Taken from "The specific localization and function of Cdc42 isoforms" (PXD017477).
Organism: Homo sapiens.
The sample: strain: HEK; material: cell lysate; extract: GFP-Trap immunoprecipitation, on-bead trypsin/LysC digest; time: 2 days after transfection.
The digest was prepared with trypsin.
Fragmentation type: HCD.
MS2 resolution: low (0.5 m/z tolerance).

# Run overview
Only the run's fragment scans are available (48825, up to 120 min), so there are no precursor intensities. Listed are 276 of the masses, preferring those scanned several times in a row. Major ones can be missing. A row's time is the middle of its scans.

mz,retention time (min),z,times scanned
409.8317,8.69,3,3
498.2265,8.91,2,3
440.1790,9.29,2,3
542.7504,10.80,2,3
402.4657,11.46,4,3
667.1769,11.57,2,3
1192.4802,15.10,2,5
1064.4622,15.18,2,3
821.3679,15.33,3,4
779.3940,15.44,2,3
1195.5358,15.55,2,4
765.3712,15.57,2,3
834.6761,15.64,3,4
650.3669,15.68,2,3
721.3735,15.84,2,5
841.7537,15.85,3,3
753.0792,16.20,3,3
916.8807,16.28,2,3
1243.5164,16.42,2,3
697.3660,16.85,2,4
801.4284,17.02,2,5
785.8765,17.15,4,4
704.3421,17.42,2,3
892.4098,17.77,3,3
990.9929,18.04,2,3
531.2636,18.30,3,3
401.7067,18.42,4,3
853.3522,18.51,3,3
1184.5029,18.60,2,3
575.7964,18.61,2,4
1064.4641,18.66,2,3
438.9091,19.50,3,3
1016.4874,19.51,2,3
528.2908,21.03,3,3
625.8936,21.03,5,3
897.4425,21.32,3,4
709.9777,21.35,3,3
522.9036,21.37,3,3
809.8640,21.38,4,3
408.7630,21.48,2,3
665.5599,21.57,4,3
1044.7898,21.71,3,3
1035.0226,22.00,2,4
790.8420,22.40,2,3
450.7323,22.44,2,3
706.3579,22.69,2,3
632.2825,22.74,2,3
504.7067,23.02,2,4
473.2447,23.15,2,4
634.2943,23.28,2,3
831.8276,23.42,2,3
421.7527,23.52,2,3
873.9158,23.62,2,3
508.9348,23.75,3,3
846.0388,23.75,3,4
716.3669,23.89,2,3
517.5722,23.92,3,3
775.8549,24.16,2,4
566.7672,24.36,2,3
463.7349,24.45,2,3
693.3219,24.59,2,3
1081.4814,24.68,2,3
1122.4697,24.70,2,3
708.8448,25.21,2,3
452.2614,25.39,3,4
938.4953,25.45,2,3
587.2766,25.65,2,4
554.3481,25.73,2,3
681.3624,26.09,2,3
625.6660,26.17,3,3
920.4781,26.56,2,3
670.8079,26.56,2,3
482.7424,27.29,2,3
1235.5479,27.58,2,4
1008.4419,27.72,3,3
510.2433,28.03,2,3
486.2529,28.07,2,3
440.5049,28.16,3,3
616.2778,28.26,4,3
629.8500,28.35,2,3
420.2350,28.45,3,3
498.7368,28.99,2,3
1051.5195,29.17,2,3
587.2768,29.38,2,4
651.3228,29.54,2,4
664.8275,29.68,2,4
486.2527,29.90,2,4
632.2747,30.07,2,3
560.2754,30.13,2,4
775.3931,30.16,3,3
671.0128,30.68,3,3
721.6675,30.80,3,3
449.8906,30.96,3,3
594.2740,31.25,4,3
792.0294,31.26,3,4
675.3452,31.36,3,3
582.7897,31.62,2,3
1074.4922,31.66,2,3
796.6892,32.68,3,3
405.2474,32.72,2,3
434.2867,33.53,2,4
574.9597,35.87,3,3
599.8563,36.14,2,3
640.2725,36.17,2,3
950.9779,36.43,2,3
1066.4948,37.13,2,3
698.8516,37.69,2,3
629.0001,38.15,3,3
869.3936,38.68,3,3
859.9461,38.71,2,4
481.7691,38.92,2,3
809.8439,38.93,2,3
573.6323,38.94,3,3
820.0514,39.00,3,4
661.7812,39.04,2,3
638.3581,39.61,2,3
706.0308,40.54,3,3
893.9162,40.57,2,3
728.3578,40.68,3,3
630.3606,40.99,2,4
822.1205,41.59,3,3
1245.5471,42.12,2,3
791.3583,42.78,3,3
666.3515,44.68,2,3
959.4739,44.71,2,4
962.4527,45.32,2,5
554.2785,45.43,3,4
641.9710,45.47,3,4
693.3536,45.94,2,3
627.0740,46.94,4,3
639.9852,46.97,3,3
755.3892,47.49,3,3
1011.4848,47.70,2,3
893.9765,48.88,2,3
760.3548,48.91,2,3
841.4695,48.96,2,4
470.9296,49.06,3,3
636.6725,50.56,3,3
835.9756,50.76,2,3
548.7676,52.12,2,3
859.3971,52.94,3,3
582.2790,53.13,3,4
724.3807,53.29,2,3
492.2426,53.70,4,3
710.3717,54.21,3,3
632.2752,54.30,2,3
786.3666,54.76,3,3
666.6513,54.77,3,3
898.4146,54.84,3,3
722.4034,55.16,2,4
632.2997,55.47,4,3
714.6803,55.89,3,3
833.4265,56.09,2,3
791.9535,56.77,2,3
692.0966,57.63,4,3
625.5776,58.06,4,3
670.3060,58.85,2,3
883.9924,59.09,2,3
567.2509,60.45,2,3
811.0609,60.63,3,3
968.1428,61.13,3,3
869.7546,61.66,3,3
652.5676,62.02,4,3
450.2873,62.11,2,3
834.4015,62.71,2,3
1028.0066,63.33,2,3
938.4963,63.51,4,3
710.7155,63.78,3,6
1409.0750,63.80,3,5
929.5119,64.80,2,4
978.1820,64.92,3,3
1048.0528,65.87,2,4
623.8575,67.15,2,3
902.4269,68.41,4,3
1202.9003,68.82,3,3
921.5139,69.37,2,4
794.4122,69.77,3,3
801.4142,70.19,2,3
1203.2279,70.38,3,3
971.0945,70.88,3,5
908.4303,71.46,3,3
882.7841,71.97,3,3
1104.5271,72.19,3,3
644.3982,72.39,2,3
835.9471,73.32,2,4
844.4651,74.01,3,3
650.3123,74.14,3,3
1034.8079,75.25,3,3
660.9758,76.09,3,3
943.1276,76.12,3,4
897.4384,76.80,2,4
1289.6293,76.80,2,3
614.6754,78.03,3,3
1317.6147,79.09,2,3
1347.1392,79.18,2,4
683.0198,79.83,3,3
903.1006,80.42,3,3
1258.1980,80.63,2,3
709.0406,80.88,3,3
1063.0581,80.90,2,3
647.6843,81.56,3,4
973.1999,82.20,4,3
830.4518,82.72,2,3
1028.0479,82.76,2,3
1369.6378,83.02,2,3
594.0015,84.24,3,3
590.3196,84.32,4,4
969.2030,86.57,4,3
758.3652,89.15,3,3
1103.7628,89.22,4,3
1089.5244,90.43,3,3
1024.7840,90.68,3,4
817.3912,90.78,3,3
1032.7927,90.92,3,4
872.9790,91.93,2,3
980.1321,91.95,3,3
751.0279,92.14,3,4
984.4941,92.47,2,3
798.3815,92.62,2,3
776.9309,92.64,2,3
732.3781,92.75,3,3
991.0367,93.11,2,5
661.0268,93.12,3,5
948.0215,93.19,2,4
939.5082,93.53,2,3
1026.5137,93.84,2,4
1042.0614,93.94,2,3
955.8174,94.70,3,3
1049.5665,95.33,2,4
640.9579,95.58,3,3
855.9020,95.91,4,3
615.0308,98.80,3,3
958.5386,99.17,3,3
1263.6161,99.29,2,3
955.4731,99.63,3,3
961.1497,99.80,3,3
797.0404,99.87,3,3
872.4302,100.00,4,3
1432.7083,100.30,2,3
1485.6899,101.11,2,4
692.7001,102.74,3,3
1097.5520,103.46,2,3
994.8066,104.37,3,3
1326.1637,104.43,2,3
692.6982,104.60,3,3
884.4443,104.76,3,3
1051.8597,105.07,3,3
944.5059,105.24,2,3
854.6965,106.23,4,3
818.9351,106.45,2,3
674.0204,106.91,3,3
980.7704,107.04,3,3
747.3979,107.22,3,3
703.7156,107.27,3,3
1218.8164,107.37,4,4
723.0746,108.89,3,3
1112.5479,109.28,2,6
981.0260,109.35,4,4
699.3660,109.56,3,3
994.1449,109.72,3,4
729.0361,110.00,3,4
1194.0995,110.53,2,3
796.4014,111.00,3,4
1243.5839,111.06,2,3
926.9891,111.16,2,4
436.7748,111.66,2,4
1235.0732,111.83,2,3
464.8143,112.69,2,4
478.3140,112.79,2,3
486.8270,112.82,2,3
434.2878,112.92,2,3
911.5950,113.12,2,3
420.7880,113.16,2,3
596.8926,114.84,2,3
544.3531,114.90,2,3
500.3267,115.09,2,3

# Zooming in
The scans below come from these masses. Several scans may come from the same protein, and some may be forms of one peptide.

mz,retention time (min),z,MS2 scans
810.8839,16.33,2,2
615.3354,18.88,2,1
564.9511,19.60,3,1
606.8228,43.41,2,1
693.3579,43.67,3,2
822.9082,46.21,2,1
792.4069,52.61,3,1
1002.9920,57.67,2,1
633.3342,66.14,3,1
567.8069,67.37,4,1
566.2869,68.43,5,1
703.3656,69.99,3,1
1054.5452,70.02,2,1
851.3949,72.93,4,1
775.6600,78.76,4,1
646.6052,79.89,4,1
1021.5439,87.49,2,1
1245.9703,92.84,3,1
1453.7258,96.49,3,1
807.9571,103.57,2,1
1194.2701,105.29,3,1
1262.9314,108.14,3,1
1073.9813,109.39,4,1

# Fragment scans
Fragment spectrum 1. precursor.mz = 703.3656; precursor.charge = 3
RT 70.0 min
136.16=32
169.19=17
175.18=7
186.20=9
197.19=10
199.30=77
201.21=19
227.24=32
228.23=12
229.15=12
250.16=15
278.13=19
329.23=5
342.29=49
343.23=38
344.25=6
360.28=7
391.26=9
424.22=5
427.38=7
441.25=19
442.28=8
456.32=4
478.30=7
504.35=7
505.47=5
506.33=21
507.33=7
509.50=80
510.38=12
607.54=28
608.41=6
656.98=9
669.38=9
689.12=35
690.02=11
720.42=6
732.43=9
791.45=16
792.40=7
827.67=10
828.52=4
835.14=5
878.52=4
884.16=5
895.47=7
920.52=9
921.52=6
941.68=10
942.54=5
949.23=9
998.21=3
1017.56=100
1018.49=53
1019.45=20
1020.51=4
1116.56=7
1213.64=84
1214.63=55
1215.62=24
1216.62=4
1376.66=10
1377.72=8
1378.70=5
Identified fragments:
y1	175.18
y4	504.35
y6	720.42
y7	791.45
y8	920.52
y9	1017.56
y9 2+	509.50
y10	1116.56
y11	1213.64
y11 2+	607.54
y12	1376.66
y12 2+	689.12
y14 2+	827.67
y15 2+	884.16
y16 2+	941.68
y17 2+	998.21
b2	227.24
b3	342.29
b6	732.43
b7	895.47
b7-NH3	878.52
a2	199.30
a4	427.38
Y immonium	136.16
y7 M+1	792.40
y8 M+1	921.52
y9 M+1	1018.49
y11 M+1	1214.63
y12 M+1	1377.72
Matches:
1. IIDINYYPVPEACLSNKR [0.90]

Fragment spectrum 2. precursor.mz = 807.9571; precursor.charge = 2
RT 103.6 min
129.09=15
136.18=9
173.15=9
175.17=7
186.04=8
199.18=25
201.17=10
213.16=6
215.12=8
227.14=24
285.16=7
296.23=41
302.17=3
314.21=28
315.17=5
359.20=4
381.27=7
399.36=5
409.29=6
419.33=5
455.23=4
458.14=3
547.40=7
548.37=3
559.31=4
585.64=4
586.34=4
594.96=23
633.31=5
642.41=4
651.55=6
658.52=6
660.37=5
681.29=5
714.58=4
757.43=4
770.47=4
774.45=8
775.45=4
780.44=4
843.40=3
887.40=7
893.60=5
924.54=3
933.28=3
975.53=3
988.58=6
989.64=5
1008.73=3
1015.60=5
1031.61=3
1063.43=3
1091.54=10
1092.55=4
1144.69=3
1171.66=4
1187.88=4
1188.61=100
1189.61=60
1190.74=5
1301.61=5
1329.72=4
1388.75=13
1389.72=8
Identified fragments:
y1	175.17
y3	419.33
y4	547.40
y5	660.37
y6	774.45
y8	988.58
y9	1091.54
y10	1188.61
y10 2+	594.96
y11	1301.61
y11 2+	651.55
y12	1388.75
b2	227.14
b3	314.21
y6-NH3	757.43
y10-NH3	1171.66
b3-H2O	296.23
b4-H2O	409.29
a2	199.18
a4	399.36
y4 M+1	548.37
y6 M+1	775.45
y9 M+1	1092.55
y10 M+1	1189.61
y12 M+1	1389.72
Matches:
1. LLSLPCTLNLQLMR [0.90]

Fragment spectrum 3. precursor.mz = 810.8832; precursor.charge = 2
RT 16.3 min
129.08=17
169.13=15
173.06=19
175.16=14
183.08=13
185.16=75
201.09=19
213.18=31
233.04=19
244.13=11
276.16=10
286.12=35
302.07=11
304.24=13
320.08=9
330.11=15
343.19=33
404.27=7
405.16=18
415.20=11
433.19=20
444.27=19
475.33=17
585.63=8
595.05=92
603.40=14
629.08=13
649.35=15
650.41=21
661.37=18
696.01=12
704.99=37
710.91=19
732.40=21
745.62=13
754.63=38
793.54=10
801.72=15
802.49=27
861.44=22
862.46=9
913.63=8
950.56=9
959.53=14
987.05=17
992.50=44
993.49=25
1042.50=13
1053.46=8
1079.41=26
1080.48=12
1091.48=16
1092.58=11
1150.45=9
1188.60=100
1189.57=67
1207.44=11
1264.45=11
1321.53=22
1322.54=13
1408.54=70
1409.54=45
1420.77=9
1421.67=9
Identified fragments:
y3	404.27
y4	475.33
y5	603.40
y6	732.40
y7	861.44
y8	992.50
y9	1091.48
y10	1188.60
y10 2+	595.05
y12	1420.77
y12 2+	710.91
y13 2+	754.63
b2	201.09
b3	304.24
b4	433.19
y1-H2O	129.08
b2-H2O	183.08
b3-H2O	286.12
b4-H2O	415.20
a2	173.06
a4	405.16
y2 or a3	276.16
p-H2O 2+	801.72
y7 M+1	862.46
y8 M+1	993.49
y9 M+1	1092.58
y10 M+1	1189.57
y12 M+1	1421.67
Matches:
1. LSCEPVMEEKAQEK [0.90]

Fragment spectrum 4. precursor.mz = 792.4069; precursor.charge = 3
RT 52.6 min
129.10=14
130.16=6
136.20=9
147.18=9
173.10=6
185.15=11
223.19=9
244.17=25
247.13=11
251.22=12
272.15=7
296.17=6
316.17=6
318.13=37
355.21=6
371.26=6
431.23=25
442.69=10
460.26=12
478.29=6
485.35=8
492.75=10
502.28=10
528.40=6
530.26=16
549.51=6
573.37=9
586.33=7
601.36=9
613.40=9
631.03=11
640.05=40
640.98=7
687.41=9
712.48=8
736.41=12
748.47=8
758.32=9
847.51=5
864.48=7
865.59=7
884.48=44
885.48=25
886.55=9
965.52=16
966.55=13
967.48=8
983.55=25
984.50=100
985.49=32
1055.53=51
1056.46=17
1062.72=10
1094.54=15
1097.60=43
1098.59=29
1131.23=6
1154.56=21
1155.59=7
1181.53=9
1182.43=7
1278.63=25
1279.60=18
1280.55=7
Identified fragments:
y1	147.18
y2	244.17
y4	460.26
y5	573.37
y6	736.41
y7	864.48
y8	965.52
y9	1094.54
y10	1181.53
y11	1278.63
y11 2+	640.05
b3	371.26
b5	613.40
b6	712.48
b8	884.48
b8 2+	442.69
b9	983.55
b9 2+	492.75
b10	1097.60
b10 2+	549.51
y1-H2O	129.10
y3-H2O	355.21
y7-NH3	847.51
y11-H2O 2+	631.03
Y immonium	136.20
b8 M+1	885.48
b10 M+1	1098.59
y10 M+1	1182.43
y11 M+1	1279.60
Matches:
1. ITRIEVGDVNPSETQYISEPK [0.99]

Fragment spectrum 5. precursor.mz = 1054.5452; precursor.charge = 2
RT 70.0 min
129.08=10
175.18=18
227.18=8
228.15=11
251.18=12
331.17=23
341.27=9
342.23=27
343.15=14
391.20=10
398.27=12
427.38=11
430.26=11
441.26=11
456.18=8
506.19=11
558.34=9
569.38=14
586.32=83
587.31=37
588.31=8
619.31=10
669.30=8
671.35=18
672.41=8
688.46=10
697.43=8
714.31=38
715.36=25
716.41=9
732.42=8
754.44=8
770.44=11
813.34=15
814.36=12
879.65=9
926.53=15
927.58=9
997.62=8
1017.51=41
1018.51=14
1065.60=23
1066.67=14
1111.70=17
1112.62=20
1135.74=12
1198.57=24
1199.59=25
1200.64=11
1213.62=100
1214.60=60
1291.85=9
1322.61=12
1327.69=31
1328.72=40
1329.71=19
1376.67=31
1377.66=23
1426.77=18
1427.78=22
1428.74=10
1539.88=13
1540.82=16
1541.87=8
Same neutral mass as scan 1, in a different charge state and at about the same time. Recurring here: scan 1's b2, b3, b6, y1, y9, y11 and y12.
Identified fragments:
y1	175.18
y9	1017.51
y11	1213.62
y12	1376.67
y13	1539.88
y13 2+	770.44
b2	227.18
b3	342.23
b5	569.38
b6	732.42
b6-H2O	714.31
a4	427.38
y9 M+1	1018.51
y11 M+1	1214.60
y12 M+1	1377.66
y13 M+1	1540.82
Matches:
1. IIDINYYPVPEACLSNKR [0.90]

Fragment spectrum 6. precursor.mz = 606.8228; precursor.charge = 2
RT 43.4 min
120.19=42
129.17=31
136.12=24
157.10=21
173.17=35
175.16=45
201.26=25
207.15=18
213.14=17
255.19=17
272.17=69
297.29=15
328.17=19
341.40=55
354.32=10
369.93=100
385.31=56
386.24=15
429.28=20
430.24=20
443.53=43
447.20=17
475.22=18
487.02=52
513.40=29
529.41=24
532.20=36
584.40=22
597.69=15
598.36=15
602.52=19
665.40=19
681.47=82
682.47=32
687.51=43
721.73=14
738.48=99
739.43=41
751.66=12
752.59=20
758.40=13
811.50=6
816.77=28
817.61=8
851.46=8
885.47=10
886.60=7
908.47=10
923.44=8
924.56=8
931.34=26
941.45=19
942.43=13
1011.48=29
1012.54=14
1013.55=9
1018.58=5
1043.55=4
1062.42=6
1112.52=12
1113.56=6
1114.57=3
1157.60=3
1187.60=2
Identified fragments:
y1	175.16
y2	272.17
y3	385.31
y4	513.40
y5	584.40
y6	681.47
y6 2+	341.40
y7	738.48
y7 2+	369.93
y8	885.47
y8 2+	443.53
y9 2+	487.02
b3	328.17
b4	475.22
b5	532.20
b9	941.45
y1-H2O	157.10
y2-NH3	255.19
b8-NH3	811.50
b9-H2O	923.44
b9-NH3	924.56
a2	213.14
a4	447.20
p-H2O 2+	597.69
F immonium	120.19
y3 M+1	386.24
y6 M+1	682.47
y7 M+1	739.43
y8 M+1	886.60
b9 M+1	942.43
Matches:
1. [Gln->pyro-Glu]-QESFGPAKLPR [0.99]

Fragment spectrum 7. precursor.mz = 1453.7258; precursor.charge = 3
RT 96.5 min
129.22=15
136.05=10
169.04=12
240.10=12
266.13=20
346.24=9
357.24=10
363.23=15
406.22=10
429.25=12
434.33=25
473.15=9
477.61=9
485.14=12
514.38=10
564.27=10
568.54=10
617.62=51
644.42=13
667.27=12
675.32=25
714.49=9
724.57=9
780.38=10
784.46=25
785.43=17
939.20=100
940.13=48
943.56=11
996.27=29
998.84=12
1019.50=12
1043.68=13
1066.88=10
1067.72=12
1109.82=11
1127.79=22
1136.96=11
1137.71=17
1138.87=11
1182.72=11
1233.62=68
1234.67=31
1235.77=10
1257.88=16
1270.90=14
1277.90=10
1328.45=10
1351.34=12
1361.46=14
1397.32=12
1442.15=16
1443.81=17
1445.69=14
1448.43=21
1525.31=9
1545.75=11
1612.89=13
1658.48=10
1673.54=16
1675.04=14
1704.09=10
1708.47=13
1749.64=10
Identified fragments: -
Matches: unassigned

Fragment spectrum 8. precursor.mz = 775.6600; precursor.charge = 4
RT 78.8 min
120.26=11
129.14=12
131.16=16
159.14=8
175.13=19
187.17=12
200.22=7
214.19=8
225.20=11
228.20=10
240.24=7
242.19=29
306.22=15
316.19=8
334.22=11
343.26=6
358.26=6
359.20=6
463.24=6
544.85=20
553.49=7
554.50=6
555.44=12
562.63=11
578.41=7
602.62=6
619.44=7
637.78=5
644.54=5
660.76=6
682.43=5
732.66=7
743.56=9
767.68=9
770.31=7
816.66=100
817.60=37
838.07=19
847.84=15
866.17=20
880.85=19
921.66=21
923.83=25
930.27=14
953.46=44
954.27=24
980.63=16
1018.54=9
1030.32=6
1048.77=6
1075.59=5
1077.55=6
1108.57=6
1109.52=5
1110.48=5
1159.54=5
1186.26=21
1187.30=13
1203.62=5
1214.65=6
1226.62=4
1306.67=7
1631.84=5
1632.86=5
Identified fragments:
y4	463.24
y5	619.44
y9	1075.59
y10	1203.62
y12 2+	732.66
y13 2+	767.68
y14	1631.84
y14 2+	816.66
y14 3+	544.85
y15 2+	866.17
y16 2+	930.27
y18 2+	1030.32
y21 2+	1186.26
y25 3+	953.46
b2	242.19
b3	343.26
y1-H2O	129.14
b2-NH3	225.20
a2	214.19
F immonium	120.26
y14 M+1	1632.86
Matches:
1. LQTQEKPNTTVQVPAFLQELVDRDNSK as its M+1 isotope [0.98]

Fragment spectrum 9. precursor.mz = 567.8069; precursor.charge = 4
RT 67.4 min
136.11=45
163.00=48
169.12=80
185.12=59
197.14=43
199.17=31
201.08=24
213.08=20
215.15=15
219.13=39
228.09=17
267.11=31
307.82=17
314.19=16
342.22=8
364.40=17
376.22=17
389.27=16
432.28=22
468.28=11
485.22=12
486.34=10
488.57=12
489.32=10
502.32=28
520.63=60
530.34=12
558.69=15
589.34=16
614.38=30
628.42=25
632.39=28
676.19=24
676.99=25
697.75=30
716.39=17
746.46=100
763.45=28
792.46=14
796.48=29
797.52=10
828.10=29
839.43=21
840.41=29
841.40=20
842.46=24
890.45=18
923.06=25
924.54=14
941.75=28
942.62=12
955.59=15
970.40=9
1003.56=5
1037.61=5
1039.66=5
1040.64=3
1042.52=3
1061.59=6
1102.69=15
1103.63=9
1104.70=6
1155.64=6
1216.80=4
Identified fragments:
y3	389.27
y6 2+	364.40
y7	842.46
y8	955.59
y9	1102.69
y11 2+	676.99
y16 2+	941.75
y18 2+	1039.66
b19 2+	1061.59
b5-H2O	468.28
a2	163.00
y5 2+ or b6 2+	307.82
y5 or b6	614.38
b15 2+ or y14 2+	828.10
y9 M+1	1103.63
Matches:
1. SCPVVQSSQHLFLDLPKLEK [0.90]

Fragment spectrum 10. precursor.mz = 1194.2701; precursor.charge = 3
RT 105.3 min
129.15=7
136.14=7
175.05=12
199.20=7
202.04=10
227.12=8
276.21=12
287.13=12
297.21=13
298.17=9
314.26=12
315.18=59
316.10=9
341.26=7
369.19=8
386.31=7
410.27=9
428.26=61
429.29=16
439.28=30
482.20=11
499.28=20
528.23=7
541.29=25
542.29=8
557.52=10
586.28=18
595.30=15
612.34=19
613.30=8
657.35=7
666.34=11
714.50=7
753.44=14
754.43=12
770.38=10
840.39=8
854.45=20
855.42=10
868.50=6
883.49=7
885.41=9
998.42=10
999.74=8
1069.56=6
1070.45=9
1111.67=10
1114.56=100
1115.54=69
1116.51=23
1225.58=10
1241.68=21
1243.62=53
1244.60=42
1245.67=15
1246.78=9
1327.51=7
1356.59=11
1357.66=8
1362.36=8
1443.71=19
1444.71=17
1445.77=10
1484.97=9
Identified fragments:
y1	175.05
y2	276.21
y3	439.28
y5	666.34
y6	753.44
y7	854.45
y9	1114.56
y10	1243.62
y11	1356.59
y12	1443.71
y27 2+	1484.97
b2	202.04
b3	315.18
b4	428.26
b5	541.29
b6	612.34
b8	840.39
y10-H2O	1225.58
b3-H2O	297.21
b4-H2O	410.27
a3	287.13
Y immonium	136.14
b4 M+1	429.29
b5 M+1	542.29
b6 M+1	613.30
y7 M+1	855.42
y9 M+1	1115.54
y10 M+1	1244.60
y11 M+1	1357.66
y12 M+1	1444.71
Matches:
1. NSLLIAPMPTASTAQILGNNESIEPYTSNIYTR as its M+1 isotope [0.35]
2. NSLLIAPMPTASTAQILGN[Deamidated]NESIEPYTSNIYTR [0.20]
3. NSLLIAPMPTASTAQILGNN[Deamidated]ESIEPYTSNIYTR [0.15]
4. NSLLIAPMPTASTAQ[Deamidated]ILGNNESIEPYTSNIYTR [0.10]

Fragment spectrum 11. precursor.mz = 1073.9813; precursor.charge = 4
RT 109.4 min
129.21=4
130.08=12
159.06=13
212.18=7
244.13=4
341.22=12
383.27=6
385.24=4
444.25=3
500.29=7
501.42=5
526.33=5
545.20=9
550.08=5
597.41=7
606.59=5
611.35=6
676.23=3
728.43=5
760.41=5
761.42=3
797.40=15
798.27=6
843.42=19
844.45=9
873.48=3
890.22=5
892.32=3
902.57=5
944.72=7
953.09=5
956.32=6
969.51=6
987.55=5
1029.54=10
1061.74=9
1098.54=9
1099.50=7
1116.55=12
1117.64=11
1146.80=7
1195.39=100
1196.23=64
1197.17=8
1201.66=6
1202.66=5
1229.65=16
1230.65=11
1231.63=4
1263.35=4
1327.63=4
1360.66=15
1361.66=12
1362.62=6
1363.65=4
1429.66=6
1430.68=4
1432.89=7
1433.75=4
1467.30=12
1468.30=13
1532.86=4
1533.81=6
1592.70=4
Identified fragments:
y4	526.33
y5	597.41
y6	760.41
y7	873.48
y13	1592.70
y17 2+	1061.74
y19 2+	1146.80
y20 2+	1195.39
y26 2+	1532.86
b3	385.24
b6	728.43
b7	843.42
b8	1029.54
b9	1116.55
b10	1229.65
b16 2+	953.09
b9-H2O	1098.54
a10	1201.66
W immonium	159.06
b7 M+1	844.45
b10 M+1	1230.65
Matches:
1. RVETNQDWSLM[+15.9949]CPNE[-18.0106]CPGLDEVWGEEFEKLYASYEK [0.30]

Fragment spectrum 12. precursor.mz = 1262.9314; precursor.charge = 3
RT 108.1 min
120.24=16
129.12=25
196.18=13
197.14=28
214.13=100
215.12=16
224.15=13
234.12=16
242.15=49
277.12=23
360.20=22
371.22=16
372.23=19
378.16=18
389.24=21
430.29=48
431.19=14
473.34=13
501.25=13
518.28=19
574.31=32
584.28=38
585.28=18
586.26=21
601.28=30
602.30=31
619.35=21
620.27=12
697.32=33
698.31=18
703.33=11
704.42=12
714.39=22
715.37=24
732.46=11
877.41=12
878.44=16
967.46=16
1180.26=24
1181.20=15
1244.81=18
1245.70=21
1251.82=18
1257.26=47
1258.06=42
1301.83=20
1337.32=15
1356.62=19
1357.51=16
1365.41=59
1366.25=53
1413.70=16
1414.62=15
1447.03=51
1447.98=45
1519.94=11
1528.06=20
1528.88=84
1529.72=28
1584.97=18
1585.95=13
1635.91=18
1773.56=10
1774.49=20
Identified fragments:
y2	234.12
y4	430.29
y6	574.31
y7	703.33
y9	967.46
y12	1356.62
y13	1413.70
y22 2+	1180.26
y23 2+	1244.81
y26 2+	1365.41
y27 2+	1447.03
y28 2+	1528.06
y29 2+	1584.97
y32 2+	1773.56
b2	242.15
b3	389.24
b4	518.28
b5	619.35
b6	732.46
y1-H2O	129.12
b2-H2O	224.15
b3-H2O	371.22
b3-NH3	372.23
b4-NH3	501.25
b5-H2O	601.28
b5-NH3	602.30
b6-H2O	714.39
b6-NH3	715.37
b7-H2O	877.41
b7-NH3	878.44
a2	214.13
a6	704.42
p-H2O 3+	1257.26
F immonium	120.24
y4 M+1	431.19
y12 M+1	1357.51
y13 M+1	1414.62
Matches:
1. QIFETIYYGALEASCDLAKEQGPYETYEGSPVSK [0.90]

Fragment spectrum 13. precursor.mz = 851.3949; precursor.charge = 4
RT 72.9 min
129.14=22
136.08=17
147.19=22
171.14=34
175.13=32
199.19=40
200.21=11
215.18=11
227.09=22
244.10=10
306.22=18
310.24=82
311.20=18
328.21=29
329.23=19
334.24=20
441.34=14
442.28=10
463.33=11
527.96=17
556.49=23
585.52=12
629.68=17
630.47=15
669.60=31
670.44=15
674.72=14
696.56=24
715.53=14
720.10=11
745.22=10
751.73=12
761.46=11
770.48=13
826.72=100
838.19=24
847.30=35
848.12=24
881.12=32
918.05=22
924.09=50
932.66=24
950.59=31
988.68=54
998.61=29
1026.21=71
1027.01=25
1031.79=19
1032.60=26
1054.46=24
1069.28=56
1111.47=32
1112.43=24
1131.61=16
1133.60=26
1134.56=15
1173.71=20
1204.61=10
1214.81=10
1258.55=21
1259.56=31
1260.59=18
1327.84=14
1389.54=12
Identified fragments:
y1	147.19
y2	310.24
y5 2+	306.22
y9	1054.46
y9 2+	527.96
y10	1111.47
y10 2+	556.49
y11	1258.55
y12	1389.54
y16 2+	932.66
y26 3+	1026.21
y27 3+	1069.28
b2	199.19
b3	328.21
b4	441.34
b12 2+	720.10
b13 2+	770.48
y1-H2O	129.14
b17-H2O 2+	998.61
b21-H2O 2+	1214.81
a2	171.14
b25 3+ or y24 3+	950.59
p-H2O 4+	847.30
Y immonium	136.08
y10 M+1	1112.43
Matches:
1. TPELNLDQFHDKTPYTIMFGPDKCGEDYK [0.90]

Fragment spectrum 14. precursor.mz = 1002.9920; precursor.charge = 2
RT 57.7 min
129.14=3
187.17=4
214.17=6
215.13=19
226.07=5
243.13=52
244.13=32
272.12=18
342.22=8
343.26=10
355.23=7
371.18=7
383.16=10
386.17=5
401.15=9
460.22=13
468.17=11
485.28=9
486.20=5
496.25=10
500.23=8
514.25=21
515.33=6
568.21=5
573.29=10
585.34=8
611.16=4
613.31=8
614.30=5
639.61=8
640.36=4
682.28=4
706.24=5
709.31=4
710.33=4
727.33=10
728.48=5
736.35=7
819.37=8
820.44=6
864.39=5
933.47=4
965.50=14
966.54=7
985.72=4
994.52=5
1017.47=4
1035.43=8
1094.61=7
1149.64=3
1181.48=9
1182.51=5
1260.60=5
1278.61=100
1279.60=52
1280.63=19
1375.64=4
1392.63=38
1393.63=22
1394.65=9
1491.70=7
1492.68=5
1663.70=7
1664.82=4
Against scan 4, this peptide measures about 370.23 Da lighter. Recurring here: scan 4's y4, y5, y6, y7, y8, y9, y10 and y11. Shifted by that mass: scan 4's b5 to 243.13 (b2 here), b6 to 342.22 (b3 here), b8 to 514.25 (b5 here), b9 to 613.31 (b6 here), b10 to 727.33 (b7 here).
Identified fragments:
y4	460.22
y5	573.29
y6	736.35
y7	864.39
y8	965.50
y9	1094.61
y10	1181.48
y11	1278.61
y12	1392.63
y13	1491.70
y15	1663.70
b2	243.13
b3	342.22
b5	514.25
b6	613.31
b7	727.33
y1-H2O	129.14
y3-H2O	355.23
y11-H2O	1260.60
y12-NH3	1375.64
b5-H2O	496.25
b7-H2O	709.31
b7-NH3	710.33
a2	215.13
a4	371.18
a6	585.34
b5 M+1	515.33
b7 M+1	728.48
y8 M+1	966.54
y10 M+1	1182.51
y11 M+1	1279.60
y12 M+1	1393.63
y13 M+1	1492.68
y15 M+1	1664.82
Matches:
1. IEVGDVNPSETQYISEPK [0.99]

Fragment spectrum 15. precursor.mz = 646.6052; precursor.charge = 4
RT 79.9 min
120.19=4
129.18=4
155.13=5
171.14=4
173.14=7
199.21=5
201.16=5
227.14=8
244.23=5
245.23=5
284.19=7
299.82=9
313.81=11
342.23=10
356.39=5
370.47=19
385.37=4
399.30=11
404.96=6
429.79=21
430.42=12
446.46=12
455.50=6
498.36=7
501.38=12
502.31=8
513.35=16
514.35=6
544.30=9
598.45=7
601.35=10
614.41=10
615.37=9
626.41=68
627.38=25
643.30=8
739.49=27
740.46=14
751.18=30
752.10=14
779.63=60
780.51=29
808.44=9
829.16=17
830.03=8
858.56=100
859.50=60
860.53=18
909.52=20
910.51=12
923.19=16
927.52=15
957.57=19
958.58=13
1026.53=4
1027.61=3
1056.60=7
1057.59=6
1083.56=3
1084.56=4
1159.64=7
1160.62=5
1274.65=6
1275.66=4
Identified fragments:
y2	244.23
y4	501.38
y5	614.41
y7	858.56
y7 2+	429.79
y8	957.57
y9	1056.60
y10	1159.64
y11	1274.65
y13 2+	751.18
y14 2+	779.63
y15 2+	829.16
y17 2+	923.19
b5	513.35
b6	626.41
b6 2+	313.81
b7	739.49
b7 2+	370.47
b9	927.52
b10	1026.53
y1-H2O	129.18
y2-NH3	227.14
b8-H2O	808.44
b9-H2O	909.52
a6	598.45
F immonium	120.19
b5 M+1	514.35
b6 M+1	627.38
b7 M+1	740.46
y7 M+1	859.50
y8 M+1	958.58
b10 M+1	1027.61
y9 M+1	1057.59
y10 M+1	1160.62
y11 M+1	1275.66
Matches:
1. GRAEVLISTVGPEDCVVPFLTRPK [0.90]

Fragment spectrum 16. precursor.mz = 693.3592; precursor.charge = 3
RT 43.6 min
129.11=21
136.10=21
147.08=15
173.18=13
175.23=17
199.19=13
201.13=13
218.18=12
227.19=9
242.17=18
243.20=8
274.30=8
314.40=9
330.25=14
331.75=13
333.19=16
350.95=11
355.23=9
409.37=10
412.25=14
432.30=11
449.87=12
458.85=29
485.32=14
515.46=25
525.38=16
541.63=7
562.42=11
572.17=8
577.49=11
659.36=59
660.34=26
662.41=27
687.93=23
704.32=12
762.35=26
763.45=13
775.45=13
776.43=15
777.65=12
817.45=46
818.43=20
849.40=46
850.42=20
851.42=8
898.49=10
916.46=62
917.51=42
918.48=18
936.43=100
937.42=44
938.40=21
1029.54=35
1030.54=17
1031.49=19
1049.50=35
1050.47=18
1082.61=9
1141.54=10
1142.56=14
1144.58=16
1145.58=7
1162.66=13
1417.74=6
Identified fragments:
y1	175.23
y3	333.19
y5	562.42
y6	659.36
y6 2+	330.25
y7	762.35
y8	849.40
y9	936.43
y10	1049.50
y10 2+	525.38
y11	1162.66
y13 2+	687.93
b8	704.32
b9	817.45
b9 2+	409.37
b10	916.46
b10 2+	458.85
b11	1029.54
b11 2+	515.46
b12	1142.56
b12 2+	572.17
y10-H2O	1031.49
y11-H2O	1144.58
b10-H2O	898.49
b10-H2O 2+	449.87
y6 M+1	660.34
y7 M+1	763.45
b9 M+1	818.43
y8 M+1	850.42
b10 M+1	917.51
y9 M+1	937.42
b11 M+1	1030.54
y10 M+1	1050.47
Matches:
1. ASGKESSGLVLLSSCPQTASR [0.90]

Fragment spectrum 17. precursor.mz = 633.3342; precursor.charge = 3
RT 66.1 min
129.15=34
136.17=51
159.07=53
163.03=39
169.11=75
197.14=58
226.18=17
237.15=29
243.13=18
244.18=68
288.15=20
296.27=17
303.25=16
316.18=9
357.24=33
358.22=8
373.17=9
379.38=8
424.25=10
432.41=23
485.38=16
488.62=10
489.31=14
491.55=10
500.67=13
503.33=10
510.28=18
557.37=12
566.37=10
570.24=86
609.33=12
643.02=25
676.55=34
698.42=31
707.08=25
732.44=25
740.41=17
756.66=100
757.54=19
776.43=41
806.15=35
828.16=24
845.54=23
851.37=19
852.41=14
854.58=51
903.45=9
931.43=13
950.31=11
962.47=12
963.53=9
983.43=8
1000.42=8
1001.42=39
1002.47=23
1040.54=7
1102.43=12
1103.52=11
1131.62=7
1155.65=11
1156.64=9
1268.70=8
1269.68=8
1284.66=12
Relative to scan 9, the neutral mass is about 370.22 Da lighter. Moved by the same mass, divided by the ion's charge: that scan's y9 to 732.44 (y6 here), y16 2+ to 756.66 (y13 2+ here), y18 2+ to 854.58 (y15 2+ here).
Identified fragments:
y2	244.18
y3	357.24
y6	732.44
y7	845.54
y11	1284.66
y11 2+	643.02
y12 2+	707.08
y13 2+	756.66
y14 2+	806.15
y15 2+	854.58
y15 3+	570.24
b3	288.15
b15 2+	828.16
y1-H2O	129.15
y2-H2O	226.18
a2	163.03
y3 M+1	358.22
Matches:
1. SCPVVQSSQHLFLDLPK [0.90]

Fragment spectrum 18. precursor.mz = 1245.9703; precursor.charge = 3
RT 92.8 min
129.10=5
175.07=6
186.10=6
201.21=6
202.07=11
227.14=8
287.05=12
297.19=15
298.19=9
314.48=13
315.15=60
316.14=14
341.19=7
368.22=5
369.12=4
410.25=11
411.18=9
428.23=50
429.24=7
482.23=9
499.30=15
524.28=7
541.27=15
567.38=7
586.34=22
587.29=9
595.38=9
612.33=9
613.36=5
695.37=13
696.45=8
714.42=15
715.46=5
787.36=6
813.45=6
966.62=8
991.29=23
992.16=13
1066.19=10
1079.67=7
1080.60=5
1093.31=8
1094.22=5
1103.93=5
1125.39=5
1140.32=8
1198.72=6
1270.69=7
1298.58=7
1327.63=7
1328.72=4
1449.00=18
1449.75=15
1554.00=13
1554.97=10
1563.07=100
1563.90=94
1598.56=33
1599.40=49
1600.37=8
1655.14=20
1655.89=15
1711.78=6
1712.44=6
Identified fragments:
y1	175.07
y4	595.38
y28 2+	1563.07
y29 2+	1598.56
y29 3+	1066.19
y30 2+	1655.14
b2	202.07
b3	315.15
b4	428.23
b5	541.27
b6	612.33
y28-H2O 2+	1554.00
b3-H2O	297.19
b4-H2O	410.25
b5-NH3	524.28
y26 2+ or b28-H2O 2+	1449.00
b4 M+1	429.24
Matches:
1. NSLLIAPMPTASTAQILGNNESIEPYTSNIYTRR [0.90]

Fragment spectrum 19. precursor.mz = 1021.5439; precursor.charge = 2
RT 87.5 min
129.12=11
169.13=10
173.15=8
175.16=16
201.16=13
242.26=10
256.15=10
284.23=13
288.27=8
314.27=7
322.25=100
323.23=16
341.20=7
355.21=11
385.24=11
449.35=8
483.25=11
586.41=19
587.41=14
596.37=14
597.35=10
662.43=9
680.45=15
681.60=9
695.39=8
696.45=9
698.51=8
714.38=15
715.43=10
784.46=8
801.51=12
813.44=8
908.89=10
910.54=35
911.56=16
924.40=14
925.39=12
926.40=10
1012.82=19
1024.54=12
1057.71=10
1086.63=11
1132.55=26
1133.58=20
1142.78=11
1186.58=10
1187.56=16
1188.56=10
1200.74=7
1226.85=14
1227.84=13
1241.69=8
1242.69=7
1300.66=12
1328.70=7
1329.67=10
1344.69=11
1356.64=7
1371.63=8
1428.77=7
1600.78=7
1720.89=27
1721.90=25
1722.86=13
Identified fragments:
y1	175.16
y2	322.25
y7	801.51
y10	1132.55
y12	1344.69
b3	385.24
b6	698.51
b8	910.54
b11	1241.69
b16	1720.89
y7-NH3	784.46
b6-H2O	680.45
b9-NH3	1024.54
a2	242.26
p-H2O 2+	1012.82
b6-H2O M+1	681.60
b8 M+1	911.56
y10 M+1	1133.58
b11 M+1	1242.69
b16 M+1	1721.90
Matches:
1. LRDILSPDMISPPLGDFR [0.90]

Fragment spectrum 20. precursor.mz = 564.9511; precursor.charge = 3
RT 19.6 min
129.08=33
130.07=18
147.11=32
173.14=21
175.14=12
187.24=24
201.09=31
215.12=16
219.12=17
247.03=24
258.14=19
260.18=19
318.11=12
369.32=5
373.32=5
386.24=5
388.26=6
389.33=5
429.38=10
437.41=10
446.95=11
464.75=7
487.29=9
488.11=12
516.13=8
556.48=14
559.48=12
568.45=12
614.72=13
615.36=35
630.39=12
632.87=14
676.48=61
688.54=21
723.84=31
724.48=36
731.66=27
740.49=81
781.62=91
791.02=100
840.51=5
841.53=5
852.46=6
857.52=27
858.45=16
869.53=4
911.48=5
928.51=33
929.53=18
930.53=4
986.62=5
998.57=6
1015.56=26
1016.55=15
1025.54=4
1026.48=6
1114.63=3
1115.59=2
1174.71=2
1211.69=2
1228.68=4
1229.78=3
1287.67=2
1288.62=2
Identified fragments:
y1	147.11
y3	388.26
y4	516.13
y5	630.39
y7	857.52
y7 2+	429.38
y8	986.62
y9	1114.63
y10	1228.68
y10 2+	614.72
y11 2+	688.54
y12 2+	723.84
y13 2+	781.62
b2	247.03
b3	318.11
y1-H2O	129.08
y2-NH3	258.14
y7-NH3	840.51
y10-NH3	1211.69
b11-H2O	1287.67
a2	219.12
y7 M+1	858.45
y9 M+1	1115.59
y10 M+1	1229.78
b11-H2O M+1	1288.62
Matches:
1. MDAFNQEKVNQIQK [0.99]

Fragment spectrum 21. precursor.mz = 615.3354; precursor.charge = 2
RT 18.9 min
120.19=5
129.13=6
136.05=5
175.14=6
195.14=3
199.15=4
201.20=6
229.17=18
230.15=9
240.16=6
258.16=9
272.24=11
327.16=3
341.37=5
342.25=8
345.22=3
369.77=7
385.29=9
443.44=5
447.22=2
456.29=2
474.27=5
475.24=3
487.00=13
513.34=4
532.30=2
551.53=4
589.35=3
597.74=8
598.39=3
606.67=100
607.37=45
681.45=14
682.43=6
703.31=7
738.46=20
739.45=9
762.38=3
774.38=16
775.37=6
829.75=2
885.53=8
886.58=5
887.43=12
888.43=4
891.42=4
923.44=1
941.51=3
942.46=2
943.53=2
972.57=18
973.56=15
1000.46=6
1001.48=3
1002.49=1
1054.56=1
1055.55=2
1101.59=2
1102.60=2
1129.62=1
Against scan 6, this peptide measures about 17.03 Da heavier. Recurring here: that scan's y4, y6, y6 2+, y7, y7 2+, y8, y8 2+ and y9 2+. Shifted by that mass: scan 6's b3 to 345.22.
Identified fragments:
y1	175.14
y2	272.24
y3	385.29
y4	513.34
y6	681.45
y6 2+	341.37
y7	738.46
y7 2+	369.77
y8	885.53
y8 2+	443.44
y9	972.57
y9 2+	487.00
y10	1101.59
y10 2+	551.53
b2	258.16
b3	345.22
b10	1055.55
b2-H2O	240.16
b3-H2O	327.16
b4-H2O	474.27
b5-NH3	532.30
b9-NH3	941.51
p-H2O 2+	606.67
F immonium	120.19
y6 M+1	682.43
y7 M+1	739.45
y8 M+1	886.58
b9-NH3 M+1	942.46
y9 M+1	973.56
Matches:
1. QESFGPAKLPR [0.99]

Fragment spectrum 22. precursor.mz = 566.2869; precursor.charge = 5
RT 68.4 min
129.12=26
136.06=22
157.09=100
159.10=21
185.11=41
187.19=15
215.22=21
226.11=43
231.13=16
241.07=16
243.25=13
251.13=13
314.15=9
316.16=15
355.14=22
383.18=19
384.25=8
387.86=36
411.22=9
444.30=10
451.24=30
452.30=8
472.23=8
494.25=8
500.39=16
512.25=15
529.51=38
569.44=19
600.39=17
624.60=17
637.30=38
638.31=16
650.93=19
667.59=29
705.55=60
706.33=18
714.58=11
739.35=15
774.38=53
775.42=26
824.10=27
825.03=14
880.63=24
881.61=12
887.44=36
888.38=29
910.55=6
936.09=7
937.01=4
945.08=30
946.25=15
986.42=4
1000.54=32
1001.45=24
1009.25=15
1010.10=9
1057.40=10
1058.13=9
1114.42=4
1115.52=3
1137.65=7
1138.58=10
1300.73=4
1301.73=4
Identified fragments:
y3	451.24
y3 2+	226.11
y5	637.30
y6	774.38
y6 2+	387.86
y7	887.44
y7 2+	444.30
y8	1000.54
y9	1137.65
y9 2+	569.44
y10	1300.73
y10 2+	650.93
y13 2+	824.10
y14 2+	880.63
y15 2+	945.08
y16 2+	1009.25
y17 2+	1057.40
y17 3+	705.55
y18 3+	739.35
b2	185.11
b3	314.15
y15-H2O 2+	936.09
a5	472.23
a2 or y1-H2O	157.09
Y immonium	136.06
y3 M+1	452.30
y5 M+1	638.31
y6 M+1	775.42
y8 M+1	1001.45
Matches:
1. ALEEGLTPQEICDKYHIIHADIYR [0.90]

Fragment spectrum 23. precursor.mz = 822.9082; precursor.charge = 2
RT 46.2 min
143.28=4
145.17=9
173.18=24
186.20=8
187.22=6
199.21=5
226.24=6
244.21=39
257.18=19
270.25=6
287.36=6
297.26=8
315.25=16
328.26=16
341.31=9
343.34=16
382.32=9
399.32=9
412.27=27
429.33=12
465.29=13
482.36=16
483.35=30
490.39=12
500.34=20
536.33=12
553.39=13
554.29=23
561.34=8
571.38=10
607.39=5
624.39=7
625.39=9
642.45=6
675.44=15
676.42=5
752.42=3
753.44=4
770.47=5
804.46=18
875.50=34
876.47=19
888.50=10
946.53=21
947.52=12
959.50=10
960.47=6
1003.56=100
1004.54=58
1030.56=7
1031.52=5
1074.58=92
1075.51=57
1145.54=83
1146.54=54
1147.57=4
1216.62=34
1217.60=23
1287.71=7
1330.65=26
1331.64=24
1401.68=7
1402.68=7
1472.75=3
Identified fragments:
y3	343.34
y4	490.39
y5	561.34
y6	675.44
y7	804.46
y8	875.50
y9	946.53
y10	1003.56
y11	1074.58
y12	1145.54
y13	1216.62
y14	1330.65
y15	1401.68
y16	1472.75
b2	173.18
b3	244.21
b4	315.25
b5	429.33
b6	500.34
b7	571.38
b8	642.45
b10	770.47
b3-H2O	226.24
b4-H2O	297.26
b5-NH3	412.27
b6-H2O	482.36
b6-NH3	483.35
b7-H2O	553.39
b7-NH3	554.29
b8-H2O	624.39
b8-NH3	625.39
b10-H2O	752.42
b10-NH3	753.44
a2	145.17
a4	287.36
y6 M+1	676.42
y8 M+1	876.47
y9 M+1	947.52
y10 M+1	1004.54
y11 M+1	1075.51
y12 M+1	1146.54
y13 M+1	1217.60
y14 M+1	1331.64
y15 M+1	1402.68
Matches:
1. TAAANAAAGAAENAFRAP [0.99]

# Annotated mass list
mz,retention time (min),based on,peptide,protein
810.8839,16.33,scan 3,LSCEPVMEEKAQEK,CDC42EP3
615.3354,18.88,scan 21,QESFGPAKLPR,CDC42EP3
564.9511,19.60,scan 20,MDAFNQEKVNQIQK,BIN3
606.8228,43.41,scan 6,[Gln->pyro-Glu]-QESFGPAKLPR,CDC42EP3
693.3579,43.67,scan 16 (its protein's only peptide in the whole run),ASGKESSGLVLLSSCPQTASR,RPUSD3 (rests on one peptide)
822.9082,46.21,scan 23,TAAANAAAGAAENAFRAP,SCAMP3
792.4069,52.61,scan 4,ITRIEVGDVNPSETQYISEPK,USP48
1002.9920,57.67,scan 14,IEVGDVNPSETQYISEPK,USP48
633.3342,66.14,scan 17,SCPVVQSSQHLFLDLPK,MARS1
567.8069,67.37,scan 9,SCPVVQSSQHLFLDLPKLEK,MARS1
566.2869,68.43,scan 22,ALEEGLTPQEICDKYHIIHADIYR,MARS1
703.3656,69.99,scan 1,IIDINYYPVPEACLSNKR,RRM1
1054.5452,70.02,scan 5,IIDINYYPVPEACLSNKR,RRM1
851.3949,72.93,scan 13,TPELNLDQFHDKTPYTIMFGPDKCGEDYK,CANX
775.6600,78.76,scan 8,LQTQEKPNTTVQVPAFLQELVDRDNSK as its M+1 isotope,USP48
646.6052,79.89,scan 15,GRAEVLISTVGPEDCVVPFLTRPK,MARS1
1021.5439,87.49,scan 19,LRDILSPDMISPPLGDFR,CDC42EP3
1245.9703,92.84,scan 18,NSLLIAPMPTASTAQILGNNESIEPYTSNIYTRR,RRM1
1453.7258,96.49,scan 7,unknown,-
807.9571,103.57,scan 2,LLSLPCTLNLQLMR,USP48
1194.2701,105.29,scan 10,NSLLIAPMPTASTAQILGNNESIEPYTSNIYTR as its M+1 isotope (modification uncertain),RRM1
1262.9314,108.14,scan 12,QIFETIYYGALEASCDLAKEQGPYETYEGSPVSK,RRM1
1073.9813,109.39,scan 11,RVETNQDWSLM[+15.9949]CPNE[-18.0106]CPGLDEVWGEEFEKLYASYEK (only a guess),"RRM1, if the peptide is right"

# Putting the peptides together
- Scans 1, 5, 10, 12 and 18: 4 peptides of Ribonucleoside-diphosphate reductase large subunit (RRM1, P23921). These scans cover residues 480-497, 530-563 and 595-628 of its 792 residues. Scan 11 may belong here too.
- Scans 2, 4, 8 and 14: 4 peptides of Ubiquitin carboxyl-terminal hydrolase 48 (USP48, Q86UV5). These scans cover residues 285-298, 420-446 and 819-839 of its 1035 residues.
- Scans 3, 6, 19 and 21: 3 peptides of Cdc42 effector protein 3 (CDC42EP3, Q9UKI2). These scans cover residues 22-39 and 132-156 of its 254 residues.
- Scans 9, 15, 17 and 22: 4 peptides of Methionine--tRNA ligase, cytoplasmic (MARS1, P56192). These scans cover residues 24-47, 322-345 and 440-459 of its 900 residues.